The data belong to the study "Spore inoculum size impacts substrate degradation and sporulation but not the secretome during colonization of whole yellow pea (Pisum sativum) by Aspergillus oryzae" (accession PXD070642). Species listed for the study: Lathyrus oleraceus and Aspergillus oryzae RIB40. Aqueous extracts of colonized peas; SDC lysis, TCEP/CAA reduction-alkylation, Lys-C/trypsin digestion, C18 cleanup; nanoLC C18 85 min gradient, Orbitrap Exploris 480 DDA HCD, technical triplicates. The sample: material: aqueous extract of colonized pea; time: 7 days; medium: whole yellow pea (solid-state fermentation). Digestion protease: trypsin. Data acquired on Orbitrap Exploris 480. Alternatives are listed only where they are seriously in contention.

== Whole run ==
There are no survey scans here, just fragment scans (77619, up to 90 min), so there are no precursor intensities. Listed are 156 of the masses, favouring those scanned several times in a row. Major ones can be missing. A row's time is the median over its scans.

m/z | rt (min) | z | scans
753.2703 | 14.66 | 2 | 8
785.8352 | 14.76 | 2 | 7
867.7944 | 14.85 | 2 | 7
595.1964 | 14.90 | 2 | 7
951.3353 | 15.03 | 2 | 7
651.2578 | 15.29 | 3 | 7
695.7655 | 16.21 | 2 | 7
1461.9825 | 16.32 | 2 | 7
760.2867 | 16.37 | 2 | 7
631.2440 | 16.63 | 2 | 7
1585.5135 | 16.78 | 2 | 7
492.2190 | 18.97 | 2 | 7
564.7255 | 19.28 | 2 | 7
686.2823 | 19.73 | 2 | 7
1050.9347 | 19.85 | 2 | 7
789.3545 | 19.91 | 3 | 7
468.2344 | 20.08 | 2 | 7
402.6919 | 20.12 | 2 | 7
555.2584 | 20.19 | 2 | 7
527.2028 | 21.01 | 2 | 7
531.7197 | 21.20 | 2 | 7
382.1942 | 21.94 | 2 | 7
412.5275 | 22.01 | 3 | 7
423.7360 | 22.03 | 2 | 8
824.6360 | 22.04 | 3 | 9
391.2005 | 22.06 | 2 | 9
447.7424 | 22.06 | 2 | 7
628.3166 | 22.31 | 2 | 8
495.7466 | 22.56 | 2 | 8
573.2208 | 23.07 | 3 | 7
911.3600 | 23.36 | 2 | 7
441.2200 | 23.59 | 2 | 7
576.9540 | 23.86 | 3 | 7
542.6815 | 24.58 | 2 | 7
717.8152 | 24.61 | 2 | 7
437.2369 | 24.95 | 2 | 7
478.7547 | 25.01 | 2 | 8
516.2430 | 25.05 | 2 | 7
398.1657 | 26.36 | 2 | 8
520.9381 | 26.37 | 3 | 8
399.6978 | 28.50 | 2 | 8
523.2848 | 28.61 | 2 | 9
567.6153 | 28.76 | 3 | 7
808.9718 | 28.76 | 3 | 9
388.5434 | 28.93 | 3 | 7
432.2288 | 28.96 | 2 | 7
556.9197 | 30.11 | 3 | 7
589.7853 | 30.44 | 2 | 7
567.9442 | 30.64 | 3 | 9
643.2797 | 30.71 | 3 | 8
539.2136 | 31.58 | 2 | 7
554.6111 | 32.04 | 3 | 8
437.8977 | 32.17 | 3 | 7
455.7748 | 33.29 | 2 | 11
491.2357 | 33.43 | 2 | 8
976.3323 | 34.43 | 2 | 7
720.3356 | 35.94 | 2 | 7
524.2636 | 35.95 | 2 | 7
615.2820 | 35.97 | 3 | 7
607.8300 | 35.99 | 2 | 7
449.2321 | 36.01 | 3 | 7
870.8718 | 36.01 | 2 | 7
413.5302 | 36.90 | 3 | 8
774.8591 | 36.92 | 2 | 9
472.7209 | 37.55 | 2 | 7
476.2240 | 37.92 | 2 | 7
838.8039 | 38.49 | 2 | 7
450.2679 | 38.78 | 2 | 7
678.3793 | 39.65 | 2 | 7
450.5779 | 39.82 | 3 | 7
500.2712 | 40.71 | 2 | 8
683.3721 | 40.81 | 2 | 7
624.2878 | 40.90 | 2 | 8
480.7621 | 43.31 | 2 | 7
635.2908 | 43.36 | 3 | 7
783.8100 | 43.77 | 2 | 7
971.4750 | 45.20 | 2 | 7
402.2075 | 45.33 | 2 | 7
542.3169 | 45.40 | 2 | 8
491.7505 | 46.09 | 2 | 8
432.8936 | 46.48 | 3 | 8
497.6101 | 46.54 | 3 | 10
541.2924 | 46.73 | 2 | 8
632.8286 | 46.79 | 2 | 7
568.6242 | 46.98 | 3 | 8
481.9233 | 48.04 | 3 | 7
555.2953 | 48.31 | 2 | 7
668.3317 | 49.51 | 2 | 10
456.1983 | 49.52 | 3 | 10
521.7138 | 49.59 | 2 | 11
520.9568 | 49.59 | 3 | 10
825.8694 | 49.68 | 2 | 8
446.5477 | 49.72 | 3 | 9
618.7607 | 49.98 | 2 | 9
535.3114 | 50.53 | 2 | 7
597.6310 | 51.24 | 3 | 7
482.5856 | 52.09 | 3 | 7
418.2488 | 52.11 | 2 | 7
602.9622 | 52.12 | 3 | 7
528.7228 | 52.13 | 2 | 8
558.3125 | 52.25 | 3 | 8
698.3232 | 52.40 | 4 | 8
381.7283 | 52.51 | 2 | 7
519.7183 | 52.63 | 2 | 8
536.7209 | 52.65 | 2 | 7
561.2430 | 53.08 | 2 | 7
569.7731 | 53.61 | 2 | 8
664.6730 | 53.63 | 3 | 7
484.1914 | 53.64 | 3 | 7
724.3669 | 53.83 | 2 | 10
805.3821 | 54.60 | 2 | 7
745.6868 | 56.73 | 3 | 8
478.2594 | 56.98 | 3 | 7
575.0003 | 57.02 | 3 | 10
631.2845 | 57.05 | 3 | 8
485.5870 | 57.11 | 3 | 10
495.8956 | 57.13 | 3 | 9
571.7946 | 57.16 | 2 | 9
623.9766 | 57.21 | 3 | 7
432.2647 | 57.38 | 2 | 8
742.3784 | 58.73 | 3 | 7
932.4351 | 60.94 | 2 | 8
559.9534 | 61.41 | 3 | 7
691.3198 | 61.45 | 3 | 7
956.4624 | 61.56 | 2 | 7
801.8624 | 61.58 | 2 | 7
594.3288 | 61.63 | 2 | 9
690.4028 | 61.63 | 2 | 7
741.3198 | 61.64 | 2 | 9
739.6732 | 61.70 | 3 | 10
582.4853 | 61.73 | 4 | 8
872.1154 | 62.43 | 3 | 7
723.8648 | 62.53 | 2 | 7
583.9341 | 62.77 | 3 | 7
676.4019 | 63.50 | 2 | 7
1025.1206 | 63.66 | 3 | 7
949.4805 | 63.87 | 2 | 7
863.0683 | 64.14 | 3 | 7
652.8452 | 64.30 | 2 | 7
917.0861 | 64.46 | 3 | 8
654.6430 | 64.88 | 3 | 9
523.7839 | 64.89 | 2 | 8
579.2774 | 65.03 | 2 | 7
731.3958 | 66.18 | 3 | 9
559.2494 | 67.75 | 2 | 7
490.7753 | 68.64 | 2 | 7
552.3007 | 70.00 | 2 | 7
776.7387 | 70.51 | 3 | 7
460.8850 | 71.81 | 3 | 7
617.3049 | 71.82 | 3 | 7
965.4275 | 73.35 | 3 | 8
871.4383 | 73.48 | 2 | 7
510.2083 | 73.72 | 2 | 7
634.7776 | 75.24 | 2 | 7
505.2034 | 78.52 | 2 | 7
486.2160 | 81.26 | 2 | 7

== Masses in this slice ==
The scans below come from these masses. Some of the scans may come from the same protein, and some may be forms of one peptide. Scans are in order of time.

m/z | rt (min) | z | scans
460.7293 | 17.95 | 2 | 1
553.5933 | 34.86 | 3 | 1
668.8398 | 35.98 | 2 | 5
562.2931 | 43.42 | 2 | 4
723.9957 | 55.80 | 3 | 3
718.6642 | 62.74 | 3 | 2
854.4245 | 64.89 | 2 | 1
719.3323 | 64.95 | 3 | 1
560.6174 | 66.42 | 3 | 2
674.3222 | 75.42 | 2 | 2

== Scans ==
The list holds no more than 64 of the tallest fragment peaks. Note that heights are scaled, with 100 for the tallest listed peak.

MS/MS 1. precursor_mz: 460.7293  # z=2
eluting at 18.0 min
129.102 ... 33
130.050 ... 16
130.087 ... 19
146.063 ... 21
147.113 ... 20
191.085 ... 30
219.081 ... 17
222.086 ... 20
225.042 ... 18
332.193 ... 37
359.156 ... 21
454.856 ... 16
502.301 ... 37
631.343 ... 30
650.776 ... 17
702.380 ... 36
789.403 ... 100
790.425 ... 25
Annotated peaks:
789.403  y(8)
332.193  y(3)
502.301  y(5)
702.380  y(7)
129.102  y(1)-H2O
191.085  a(2)
631.343  y(6)
359.156  internal SAEA
147.113  y(1)
130.087  y(1)-NH3
219.081  b(2)
Likeliest peptide: MSAEAVGQK
How sure: 99%
Source protein: 2,3-bisphosphoglycerate-independent phosphoglycerate mutase (AO090005001300, Q2UQD0)

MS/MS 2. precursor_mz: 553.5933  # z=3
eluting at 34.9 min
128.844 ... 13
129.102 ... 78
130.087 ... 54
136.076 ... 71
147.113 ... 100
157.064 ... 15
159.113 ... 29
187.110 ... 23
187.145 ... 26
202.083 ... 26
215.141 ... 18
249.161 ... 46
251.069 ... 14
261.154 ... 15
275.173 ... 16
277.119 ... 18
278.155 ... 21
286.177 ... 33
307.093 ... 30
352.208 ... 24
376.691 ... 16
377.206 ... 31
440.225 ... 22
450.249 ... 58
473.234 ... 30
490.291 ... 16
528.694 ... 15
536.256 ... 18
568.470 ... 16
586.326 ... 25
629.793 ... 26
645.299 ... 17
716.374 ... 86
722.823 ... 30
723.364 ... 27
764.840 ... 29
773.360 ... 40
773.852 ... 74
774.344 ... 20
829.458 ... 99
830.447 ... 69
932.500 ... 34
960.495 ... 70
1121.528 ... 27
Annotated peaks:
147.113  y(1)
129.102  y(1)-H2O
130.087  y(1)-NH3
773.360  y(14)++
286.177  b(3)
377.206  y(3)
722.823  y(13)++
764.840  y(14)-NH3++
1121.528  y(10)
629.793  y(11)++
187.145  a(2)
215.141  b(2)
490.291  y(4)
Likeliest peptide: ITADHGNAEEMLTEK
How sure: 99%
Source protein: 2,3-bisphosphoglycerate-independent phosphoglycerate mutase (AO090005001300, Q2UQD0)

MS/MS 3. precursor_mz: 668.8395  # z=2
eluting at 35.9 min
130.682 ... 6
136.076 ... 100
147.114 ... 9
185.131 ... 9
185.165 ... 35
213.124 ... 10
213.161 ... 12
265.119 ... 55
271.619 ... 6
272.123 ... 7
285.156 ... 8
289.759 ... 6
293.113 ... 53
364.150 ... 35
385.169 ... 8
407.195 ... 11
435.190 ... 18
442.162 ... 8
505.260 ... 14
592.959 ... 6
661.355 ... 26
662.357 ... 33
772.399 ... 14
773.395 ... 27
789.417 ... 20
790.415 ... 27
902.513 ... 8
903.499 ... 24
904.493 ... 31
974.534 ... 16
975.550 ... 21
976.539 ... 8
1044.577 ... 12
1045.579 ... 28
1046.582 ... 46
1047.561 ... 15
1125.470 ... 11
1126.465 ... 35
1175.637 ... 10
Annotated peaks:
136.076  Y immonium
265.119  a(2)
293.113  b(2)
364.150  b(3)
661.355  y(7)
789.417  y(8)
435.190  b(4)
772.399  y(8)-NH3
505.260  y(5)
1044.577  y(11)
407.195  a(4)
147.114  y(1)
185.131  internal AI
902.513  y(9)
285.156  internal QGV
272.123  internal EAA
Likeliest peptide: YEAAIQGVAATDK
How sure: 99%
Source protein: 2,3-bisphosphoglycerate-independent phosphoglycerate mutase (AO090005001300, Q2UQD0)

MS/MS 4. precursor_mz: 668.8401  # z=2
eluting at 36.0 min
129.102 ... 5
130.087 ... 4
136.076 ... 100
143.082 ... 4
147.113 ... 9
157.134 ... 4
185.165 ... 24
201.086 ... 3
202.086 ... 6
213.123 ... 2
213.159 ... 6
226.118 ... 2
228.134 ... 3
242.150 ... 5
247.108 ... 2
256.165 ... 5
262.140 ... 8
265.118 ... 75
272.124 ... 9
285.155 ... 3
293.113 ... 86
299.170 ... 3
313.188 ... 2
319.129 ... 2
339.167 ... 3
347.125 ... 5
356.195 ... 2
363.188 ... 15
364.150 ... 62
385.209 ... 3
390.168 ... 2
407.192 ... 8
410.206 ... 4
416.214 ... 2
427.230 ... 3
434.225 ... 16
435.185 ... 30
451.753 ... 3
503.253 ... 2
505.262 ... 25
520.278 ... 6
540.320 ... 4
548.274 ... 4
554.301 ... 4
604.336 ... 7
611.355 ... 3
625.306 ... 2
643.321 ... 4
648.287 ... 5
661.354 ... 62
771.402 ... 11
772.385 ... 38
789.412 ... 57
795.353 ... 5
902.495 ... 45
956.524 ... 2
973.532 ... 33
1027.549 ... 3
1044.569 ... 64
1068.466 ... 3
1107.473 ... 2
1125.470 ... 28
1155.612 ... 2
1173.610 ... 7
Same precursor as scan 3 and at about the same time. Recurring here: scan 3's b(3), b(4), y(1), y(5), y(7), y(8), y(9) and y(11).
Annotated peaks:
136.076  Y immonium
293.113  b(2)
265.118  a(2)
1044.569  y(11)
364.150  b(3)
661.354  y(7)
789.412  y(8)
902.495  y(9)
772.385  y(8)-NH3
973.532  y(10)
435.185  b(4)
505.262  y(5)
434.225  y(4)
363.188  y(3)
771.402  y(8)-H2O
272.124  internal EAA
147.113  y(1)
407.192  a(4)
262.140  y(2)
1173.610  y(12)
604.336  y(6)
520.278  a(5)
129.102  y(1)-H2O
242.150  internal IQ
256.165  internal AAI
548.274  b(5)
143.082  internal AA
130.087  y(1)-NH3
285.155  internal QGV
201.086  internal EA
1027.549  y(11)-NH3
299.170  internal IQG
451.753  y(9)++
228.134  internal GVA
385.209  internal EAAI
313.188  internal AIQ
416.214  y(4)-H2O
356.195  internal QGVA
1155.612  y(12)-H2O
Likeliest peptide: YEAAIQGVAATDK
How sure: 99%
Source protein: 2,3-bisphosphoglycerate-independent phosphoglycerate mutase (AO090005001300, Q2UQD0)

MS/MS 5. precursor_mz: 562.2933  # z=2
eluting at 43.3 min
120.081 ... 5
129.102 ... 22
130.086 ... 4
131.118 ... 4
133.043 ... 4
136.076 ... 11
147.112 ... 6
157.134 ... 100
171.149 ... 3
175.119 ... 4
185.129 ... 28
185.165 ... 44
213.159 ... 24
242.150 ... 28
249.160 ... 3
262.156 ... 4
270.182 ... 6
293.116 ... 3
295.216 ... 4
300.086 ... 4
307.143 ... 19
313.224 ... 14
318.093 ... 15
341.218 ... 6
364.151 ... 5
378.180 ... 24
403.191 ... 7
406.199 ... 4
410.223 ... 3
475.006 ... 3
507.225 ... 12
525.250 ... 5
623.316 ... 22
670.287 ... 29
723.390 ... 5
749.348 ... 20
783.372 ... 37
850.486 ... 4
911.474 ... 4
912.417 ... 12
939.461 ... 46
Annotated peaks:
157.134  a(2)
939.461  y(8)
185.165  internal VI-CO
783.372  y(6)
670.287  y(5)
185.129  b(2)
242.150  b(3)
213.159  internal VI
378.180  y(3)
129.102  y(1)-H2O
307.143  y(2)
313.224  a(4)
507.225  y(4)
136.076  Y immonium
341.218  b(4)
270.182  internal IGV
147.112  y(1)
364.151  internal YEA
133.043  C(cam) immonium
406.199  internal IYE
130.086  y(1)-NH3
Likeliest peptide: AIGVIYEAC[Carbamidomethyl]K
How sure: 99%
Source protein: 2,3-bisphosphoglycerate-independent phosphoglycerate mutase (AO090005001300, Q2UQD0)

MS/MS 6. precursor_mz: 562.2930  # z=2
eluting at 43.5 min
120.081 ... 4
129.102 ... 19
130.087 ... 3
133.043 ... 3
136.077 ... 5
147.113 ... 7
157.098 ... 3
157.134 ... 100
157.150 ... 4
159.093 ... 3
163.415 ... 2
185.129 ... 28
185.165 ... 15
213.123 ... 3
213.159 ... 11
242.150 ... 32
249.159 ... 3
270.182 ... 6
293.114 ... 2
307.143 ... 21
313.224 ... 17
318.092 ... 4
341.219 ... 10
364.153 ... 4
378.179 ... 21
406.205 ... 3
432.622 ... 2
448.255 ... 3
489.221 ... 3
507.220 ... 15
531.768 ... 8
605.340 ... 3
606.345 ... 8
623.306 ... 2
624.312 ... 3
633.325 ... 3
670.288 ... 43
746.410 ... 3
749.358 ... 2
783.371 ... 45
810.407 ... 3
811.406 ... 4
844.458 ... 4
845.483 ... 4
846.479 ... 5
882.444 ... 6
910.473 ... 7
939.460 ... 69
The same precursor as scan 5 and at about the same time. Recurring here: that scan's b(4), y(1), y(2), y(3), y(4), y(5), y(6) and y(8).
Annotated peaks:
157.134  a(2)
939.460  y(8)
783.371  y(6)
670.288  y(5)
242.150  b(3)
185.129  b(2)
378.179  y(3)
307.143  y(2)
129.102  y(1)-H2O
313.224  a(4)
507.220  y(4)
185.165  internal VI-CO
213.159  internal VI
341.219  b(4)
147.113  y(1)
882.444  y(7)
270.182  internal IGV
136.077  Y immonium
364.153  internal YEA
746.410  b(7)
157.098  internal GV
133.043  C(cam) immonium
130.087  y(1)-NH3
293.114  internal YE
Likeliest peptide: AIGVIYEAC[Carbamidomethyl]K
How sure: 99%
Source protein: 2,3-bisphosphoglycerate-independent phosphoglycerate mutase (AO090005001300, Q2UQD0)

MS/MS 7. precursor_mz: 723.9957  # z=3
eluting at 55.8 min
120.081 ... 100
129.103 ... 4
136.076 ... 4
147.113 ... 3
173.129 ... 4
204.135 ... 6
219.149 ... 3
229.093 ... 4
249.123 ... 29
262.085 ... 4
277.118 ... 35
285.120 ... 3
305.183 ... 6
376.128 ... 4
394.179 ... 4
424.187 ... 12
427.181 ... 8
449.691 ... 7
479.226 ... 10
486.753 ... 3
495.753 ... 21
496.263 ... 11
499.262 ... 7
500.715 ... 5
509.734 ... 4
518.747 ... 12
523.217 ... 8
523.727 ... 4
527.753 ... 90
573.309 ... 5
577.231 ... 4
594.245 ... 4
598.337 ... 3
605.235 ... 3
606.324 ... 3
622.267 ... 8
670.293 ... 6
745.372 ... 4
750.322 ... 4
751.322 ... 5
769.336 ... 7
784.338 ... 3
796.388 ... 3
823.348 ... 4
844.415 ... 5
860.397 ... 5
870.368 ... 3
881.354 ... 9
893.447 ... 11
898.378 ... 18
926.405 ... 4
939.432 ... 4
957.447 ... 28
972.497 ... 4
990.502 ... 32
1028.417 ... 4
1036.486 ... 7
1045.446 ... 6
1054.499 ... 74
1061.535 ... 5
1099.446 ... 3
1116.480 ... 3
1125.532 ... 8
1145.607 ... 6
Annotated peaks:
120.081  F immonium
527.753  y(10)++
1054.499  y(10)
277.118  b(2)
990.502  y(10)-CH4SO
249.123  a(2)
957.447  y(9)
495.753  y(10)-CH4SO++
898.378  b(7)
518.747  y(10)-H2O++
424.187  b(3)
893.447  y(9)-CH4SO
479.226  y(9)++
881.354  b(7)-NH3
1125.532  y(11)
1036.486  y(10)-H2O
499.262  y(5)
305.183  y(3)
204.135  y(2)
670.293  b(5)
1045.446  b(8)
860.397  y(8)
1061.535  y(11)-CH4SO
129.103  y(1)-H2O
745.372  y(7)
262.085  internal M[Oxidation]N
394.179  internal FVM[Oxidation]
229.093  internal NN
1028.417  b(8)-NH3
939.432  y(9)-H2O
376.128  internal M[Oxidation]NN
147.113  y(1)
1116.480  b(9)
1099.446  b(9)-NH3
784.338  b(6)
598.337  y(6)
Likeliest peptide: FEFVM[Oxidation]NNFAPPDM[Oxidation]VGHTGK
How sure: 99%
Source protein: 2,3-bisphosphoglycerate-independent phosphoglycerate mutase (AO090005001300, Q2UQD0)

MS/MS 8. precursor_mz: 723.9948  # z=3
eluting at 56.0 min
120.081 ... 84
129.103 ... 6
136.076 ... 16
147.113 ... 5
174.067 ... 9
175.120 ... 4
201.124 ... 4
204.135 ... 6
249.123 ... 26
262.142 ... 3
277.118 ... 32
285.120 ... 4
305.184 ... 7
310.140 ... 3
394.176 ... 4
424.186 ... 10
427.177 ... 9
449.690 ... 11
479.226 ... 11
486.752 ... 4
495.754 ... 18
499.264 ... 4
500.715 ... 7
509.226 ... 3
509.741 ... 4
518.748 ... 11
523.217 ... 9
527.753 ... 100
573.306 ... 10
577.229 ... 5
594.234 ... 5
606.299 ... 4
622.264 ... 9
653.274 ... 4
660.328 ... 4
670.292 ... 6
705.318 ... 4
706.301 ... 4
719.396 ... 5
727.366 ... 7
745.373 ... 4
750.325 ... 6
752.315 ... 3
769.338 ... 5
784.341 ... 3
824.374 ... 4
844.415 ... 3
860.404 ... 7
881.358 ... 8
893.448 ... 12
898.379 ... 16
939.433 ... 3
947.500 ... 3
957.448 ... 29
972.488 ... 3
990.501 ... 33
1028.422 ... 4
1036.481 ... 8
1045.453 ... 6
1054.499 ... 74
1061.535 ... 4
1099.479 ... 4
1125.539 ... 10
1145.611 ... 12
The same precursor as scan 7 and at about the same time. The peaks in common include that scan's y(5), y(7), y(8), y(9), y(9)++, y(10), y(10)++ and y(11).
Annotated peaks:
527.753  y(10)++
120.081  F immonium
1054.499  y(10)
990.501  y(10)-CH4SO
277.118  b(2)
957.448  y(9)
249.123  a(2)
495.754  y(10)-CH4SO++
898.379  b(7)
893.448  y(9)-CH4SO
518.748  y(10)-H2O++
479.226  y(9)++
1125.539  y(11)
424.186  b(3)
1036.481  y(10)-H2O
881.358  b(7)-NH3
305.184  y(3)
727.366  y(7)-H2O
860.404  y(8)
204.135  y(2)
1045.453  b(8)
670.292  b(5)
129.103  y(1)-H2O
147.113  y(1)
1028.422  b(8)-NH3
1061.535  y(11)-CH4SO
499.264  y(5)
745.373  y(7)
824.374  y(15)++
653.274  internal PDM[Oxidation]VGH
784.341  b(6)
939.433  y(9)-H2O
310.140  internal PPD
Likeliest peptide: FEFVM[Oxidation]NNFAPPDM[Oxidation]VGHTGK
How sure: 99%
Source protein: 2,3-bisphosphoglycerate-independent phosphoglycerate mutase (AO090005001300, Q2UQD0)

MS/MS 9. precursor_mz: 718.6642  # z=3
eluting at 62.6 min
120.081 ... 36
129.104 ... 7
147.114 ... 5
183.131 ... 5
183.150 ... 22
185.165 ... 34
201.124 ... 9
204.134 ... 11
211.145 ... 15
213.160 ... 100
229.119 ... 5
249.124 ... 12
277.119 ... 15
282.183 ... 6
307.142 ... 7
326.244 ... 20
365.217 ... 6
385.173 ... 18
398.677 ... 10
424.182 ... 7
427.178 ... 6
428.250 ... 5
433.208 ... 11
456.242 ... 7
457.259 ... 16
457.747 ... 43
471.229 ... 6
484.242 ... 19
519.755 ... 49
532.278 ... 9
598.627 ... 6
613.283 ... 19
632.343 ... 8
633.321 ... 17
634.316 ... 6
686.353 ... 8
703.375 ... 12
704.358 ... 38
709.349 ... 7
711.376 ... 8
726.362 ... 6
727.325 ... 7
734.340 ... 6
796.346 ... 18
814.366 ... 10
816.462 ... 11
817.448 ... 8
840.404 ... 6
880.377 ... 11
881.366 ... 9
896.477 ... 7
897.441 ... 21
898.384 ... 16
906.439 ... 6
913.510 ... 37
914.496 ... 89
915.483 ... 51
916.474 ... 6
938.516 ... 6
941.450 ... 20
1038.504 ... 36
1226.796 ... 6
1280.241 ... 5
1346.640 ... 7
Against scan 8, the neutral mass is about 15.99 Da lighter. The peaks in common include scan 8's b(2), b(7), y(1) and y(2). Moved by the same mass, divided by the ion's charge: scan 8's y(9) to 941.450, y(9)++ to 471.229, y(10) to 1038.504, y(10)++ to 519.755.
Annotated peaks:
519.755  y(10)++
1038.504  y(10)
120.081  F immonium
941.450  y(9)
898.384  b(7)
277.119  b(2)
249.124  a(2)
204.134  y(2)
129.104  y(1)-H2O
734.340  y(14)-NH3++
471.229  y(9)++
147.114  y(1)
Likeliest peptide: FEFVM[Oxidation]NNFAPPDMVGHTGK
How sure: 90%
Source protein: 2,3-bisphosphoglycerate-independent phosphoglycerate mutase (AO090005001300, Q2UQD0)

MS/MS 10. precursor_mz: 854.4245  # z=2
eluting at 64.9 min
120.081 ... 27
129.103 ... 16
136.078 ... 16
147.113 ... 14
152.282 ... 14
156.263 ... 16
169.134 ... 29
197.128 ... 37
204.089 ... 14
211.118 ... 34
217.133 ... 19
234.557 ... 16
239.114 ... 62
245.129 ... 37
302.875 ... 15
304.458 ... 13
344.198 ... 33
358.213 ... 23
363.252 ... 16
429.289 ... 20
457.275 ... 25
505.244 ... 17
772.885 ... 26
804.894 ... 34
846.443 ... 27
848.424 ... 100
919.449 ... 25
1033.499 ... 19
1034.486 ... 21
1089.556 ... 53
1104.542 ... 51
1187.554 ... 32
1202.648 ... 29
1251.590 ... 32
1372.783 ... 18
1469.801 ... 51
Annotated peaks:
848.424  y(7)
1104.542  y(10)
197.128  b(2)
245.129  internal PF
804.894  y(14)++
344.198  b(3)
1251.590  y(11)
169.134  a(2)
120.081  F immonium
919.449  y(8)
457.275  b(4)
358.213  internal PFI
429.289  a(4)
217.133  internal PF-CO
1033.499  y(9)
129.103  y(1)-H2O
147.113  y(1)
Likeliest peptide: VPFIM[Oxidation]ANAPEGW[Dioxidation]SLK
How sure: 80%
Source protein: 2,3-bisphosphoglycerate-independent phosphoglycerate mutase (AO090005001300, Q2UQD0), if the peptide is right

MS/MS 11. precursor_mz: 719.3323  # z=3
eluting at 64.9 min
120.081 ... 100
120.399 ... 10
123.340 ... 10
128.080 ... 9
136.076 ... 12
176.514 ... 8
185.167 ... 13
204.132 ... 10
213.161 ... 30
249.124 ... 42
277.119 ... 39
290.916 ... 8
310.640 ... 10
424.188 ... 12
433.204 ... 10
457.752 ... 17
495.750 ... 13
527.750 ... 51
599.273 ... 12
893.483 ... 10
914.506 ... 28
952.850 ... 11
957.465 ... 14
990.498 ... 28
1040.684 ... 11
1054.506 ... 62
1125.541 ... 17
Annotated peaks:
120.081  F immonium
1054.506  y(10)
527.750  y(10)++
249.124  a(2)
277.119  b(2)
990.498  y(10)-CH4SO
1125.541  y(11)
957.465  y(9)
424.188  b(3)
204.132  y(2)
Likeliest peptide: FEFVMNNFAPPDM[Oxidation]VGHTGK at M+2
How sure: 85%
Source protein: 2,3-bisphosphoglycerate-independent phosphoglycerate mutase (AO090005001300, Q2UQD0)

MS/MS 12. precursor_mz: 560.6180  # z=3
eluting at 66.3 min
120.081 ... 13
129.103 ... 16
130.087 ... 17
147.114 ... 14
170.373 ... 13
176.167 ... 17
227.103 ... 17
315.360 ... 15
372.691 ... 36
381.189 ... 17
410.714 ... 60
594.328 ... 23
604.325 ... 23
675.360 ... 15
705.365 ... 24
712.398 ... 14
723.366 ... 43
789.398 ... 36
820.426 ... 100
Annotated peaks:
820.426  y(7)
410.714  y(7)++
723.366  y(6)
789.398  b(7)
705.365  y(6)-H2O
594.328  y(5)
604.325  b(5)
130.087  y(1)-NH3
227.103  internal PE
129.103  y(1)-H2O
675.360  b(6)
147.114  y(1)
120.081  F immonium
Likeliest peptide: VPFIM[Oxidation]ANAPEGW[Trp->Kynurenin]SLK
How sure: 85%
Source protein: 2,3-bisphosphoglycerate-independent phosphoglycerate mutase (AO090005001300, Q2UQD0)

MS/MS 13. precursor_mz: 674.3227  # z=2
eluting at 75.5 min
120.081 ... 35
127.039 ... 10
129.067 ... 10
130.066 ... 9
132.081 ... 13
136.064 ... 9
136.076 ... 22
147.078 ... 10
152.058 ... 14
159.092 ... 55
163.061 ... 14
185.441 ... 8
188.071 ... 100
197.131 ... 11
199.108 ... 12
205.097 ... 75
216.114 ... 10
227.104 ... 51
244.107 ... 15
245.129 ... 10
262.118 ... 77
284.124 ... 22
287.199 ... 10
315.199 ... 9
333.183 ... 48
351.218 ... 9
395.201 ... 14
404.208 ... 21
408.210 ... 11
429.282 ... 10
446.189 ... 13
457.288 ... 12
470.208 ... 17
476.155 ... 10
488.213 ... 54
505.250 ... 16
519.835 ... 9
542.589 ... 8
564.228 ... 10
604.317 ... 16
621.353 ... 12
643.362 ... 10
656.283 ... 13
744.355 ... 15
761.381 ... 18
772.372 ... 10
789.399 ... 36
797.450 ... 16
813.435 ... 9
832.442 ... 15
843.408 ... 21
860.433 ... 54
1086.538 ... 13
Relative to scan 12, this peptide measures about 332.20 Da lighter. Shared peaks include scan 12's b(5) and b(7). Moved by the same mass: that scan's y(7) to 488.213 (y(4) here).
Annotated peaks:
262.118  y(2)
205.097  y(1)
159.092  W immonium
860.433  b(8)
488.213  y(4)
227.104  internal PE
789.399  b(7)
120.081  F immonium
284.124  internal PEG
843.408  b(8)-NH3
470.208  y(4)-H2O
604.317  b(5)
505.250  internal PFIM[Oxidation]
832.442  a(8)
244.107  y(2)-H2O
1086.538  b(10)
199.108  internal PE-CO
457.288  b(4)
197.131  b(2)
772.372  b(7)-NH3
245.129  internal PF
Likeliest peptide: VPFIM[Oxidation]ANAPEGW
How sure: 99%
Source protein: 2,3-bisphosphoglycerate-independent phosphoglycerate mutase (AO090005001300, Q2UQD0)

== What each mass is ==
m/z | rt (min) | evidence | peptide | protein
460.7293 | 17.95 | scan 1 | MSAEAVGQK | 2,3-bisphosphoglycerate-independent phosphoglycerate mutase (Q2UQD0)
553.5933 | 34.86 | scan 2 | ITADHGNAEEMLTEK | 2,3-bisphosphoglycerate-independent phosphoglycerate mutase (Q2UQD0)
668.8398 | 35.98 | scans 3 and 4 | YEAAIQGVAATDK | 2,3-bisphosphoglycerate-independent phosphoglycerate mutase (Q2UQD0)
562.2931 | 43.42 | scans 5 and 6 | AIGVIYEAC[Carbamidomethyl]K | 2,3-bisphosphoglycerate-independent phosphoglycerate mutase (Q2UQD0)
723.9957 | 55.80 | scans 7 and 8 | FEFVM[Oxidation]NNFAPPDM[Oxidation]VGHTGK | 2,3-bisphosphoglycerate-independent phosphoglycerate mutase (Q2UQD0)
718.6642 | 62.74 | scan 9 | FEFVM[Oxidation]NNFAPPDMVGHTGK | 2,3-bisphosphoglycerate-independent phosphoglycerate mutase (Q2UQD0)
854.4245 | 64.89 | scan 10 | VPFIM[Oxidation]ANAPEGW[Dioxidation]SLK (uncertain) | 2,3-bisphosphoglycerate-independent phosphoglycerate mutase (Q2UQD0), if the peptide is right
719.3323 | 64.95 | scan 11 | FEFVMNNFAPPDM[Oxidation]VGHTGK at M+2 | 2,3-bisphosphoglycerate-independent phosphoglycerate mutase (Q2UQD0)
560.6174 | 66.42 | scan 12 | VPFIM[Oxidation]ANAPEGW[Trp->Kynurenin]SLK | 2,3-bisphosphoglycerate-independent phosphoglycerate mutase (Q2UQD0)
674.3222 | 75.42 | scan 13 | VPFIM[Oxidation]ANAPEGW | 2,3-bisphosphoglycerate-independent phosphoglycerate mutase (Q2UQD0)

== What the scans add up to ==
- Scans 1, 2, 3, 4, 5, 6, 7, 8, 9, 11, 12 and 13: 7 peptides of 2,3-bisphosphoglycerate-independent phosphoglycerate mutase (AO090005001300, Q2UQD0). These scans cover residues 379-387, 397-438, 446-460 and 472-486 of its 520 residues. Scan 10 may belong here too.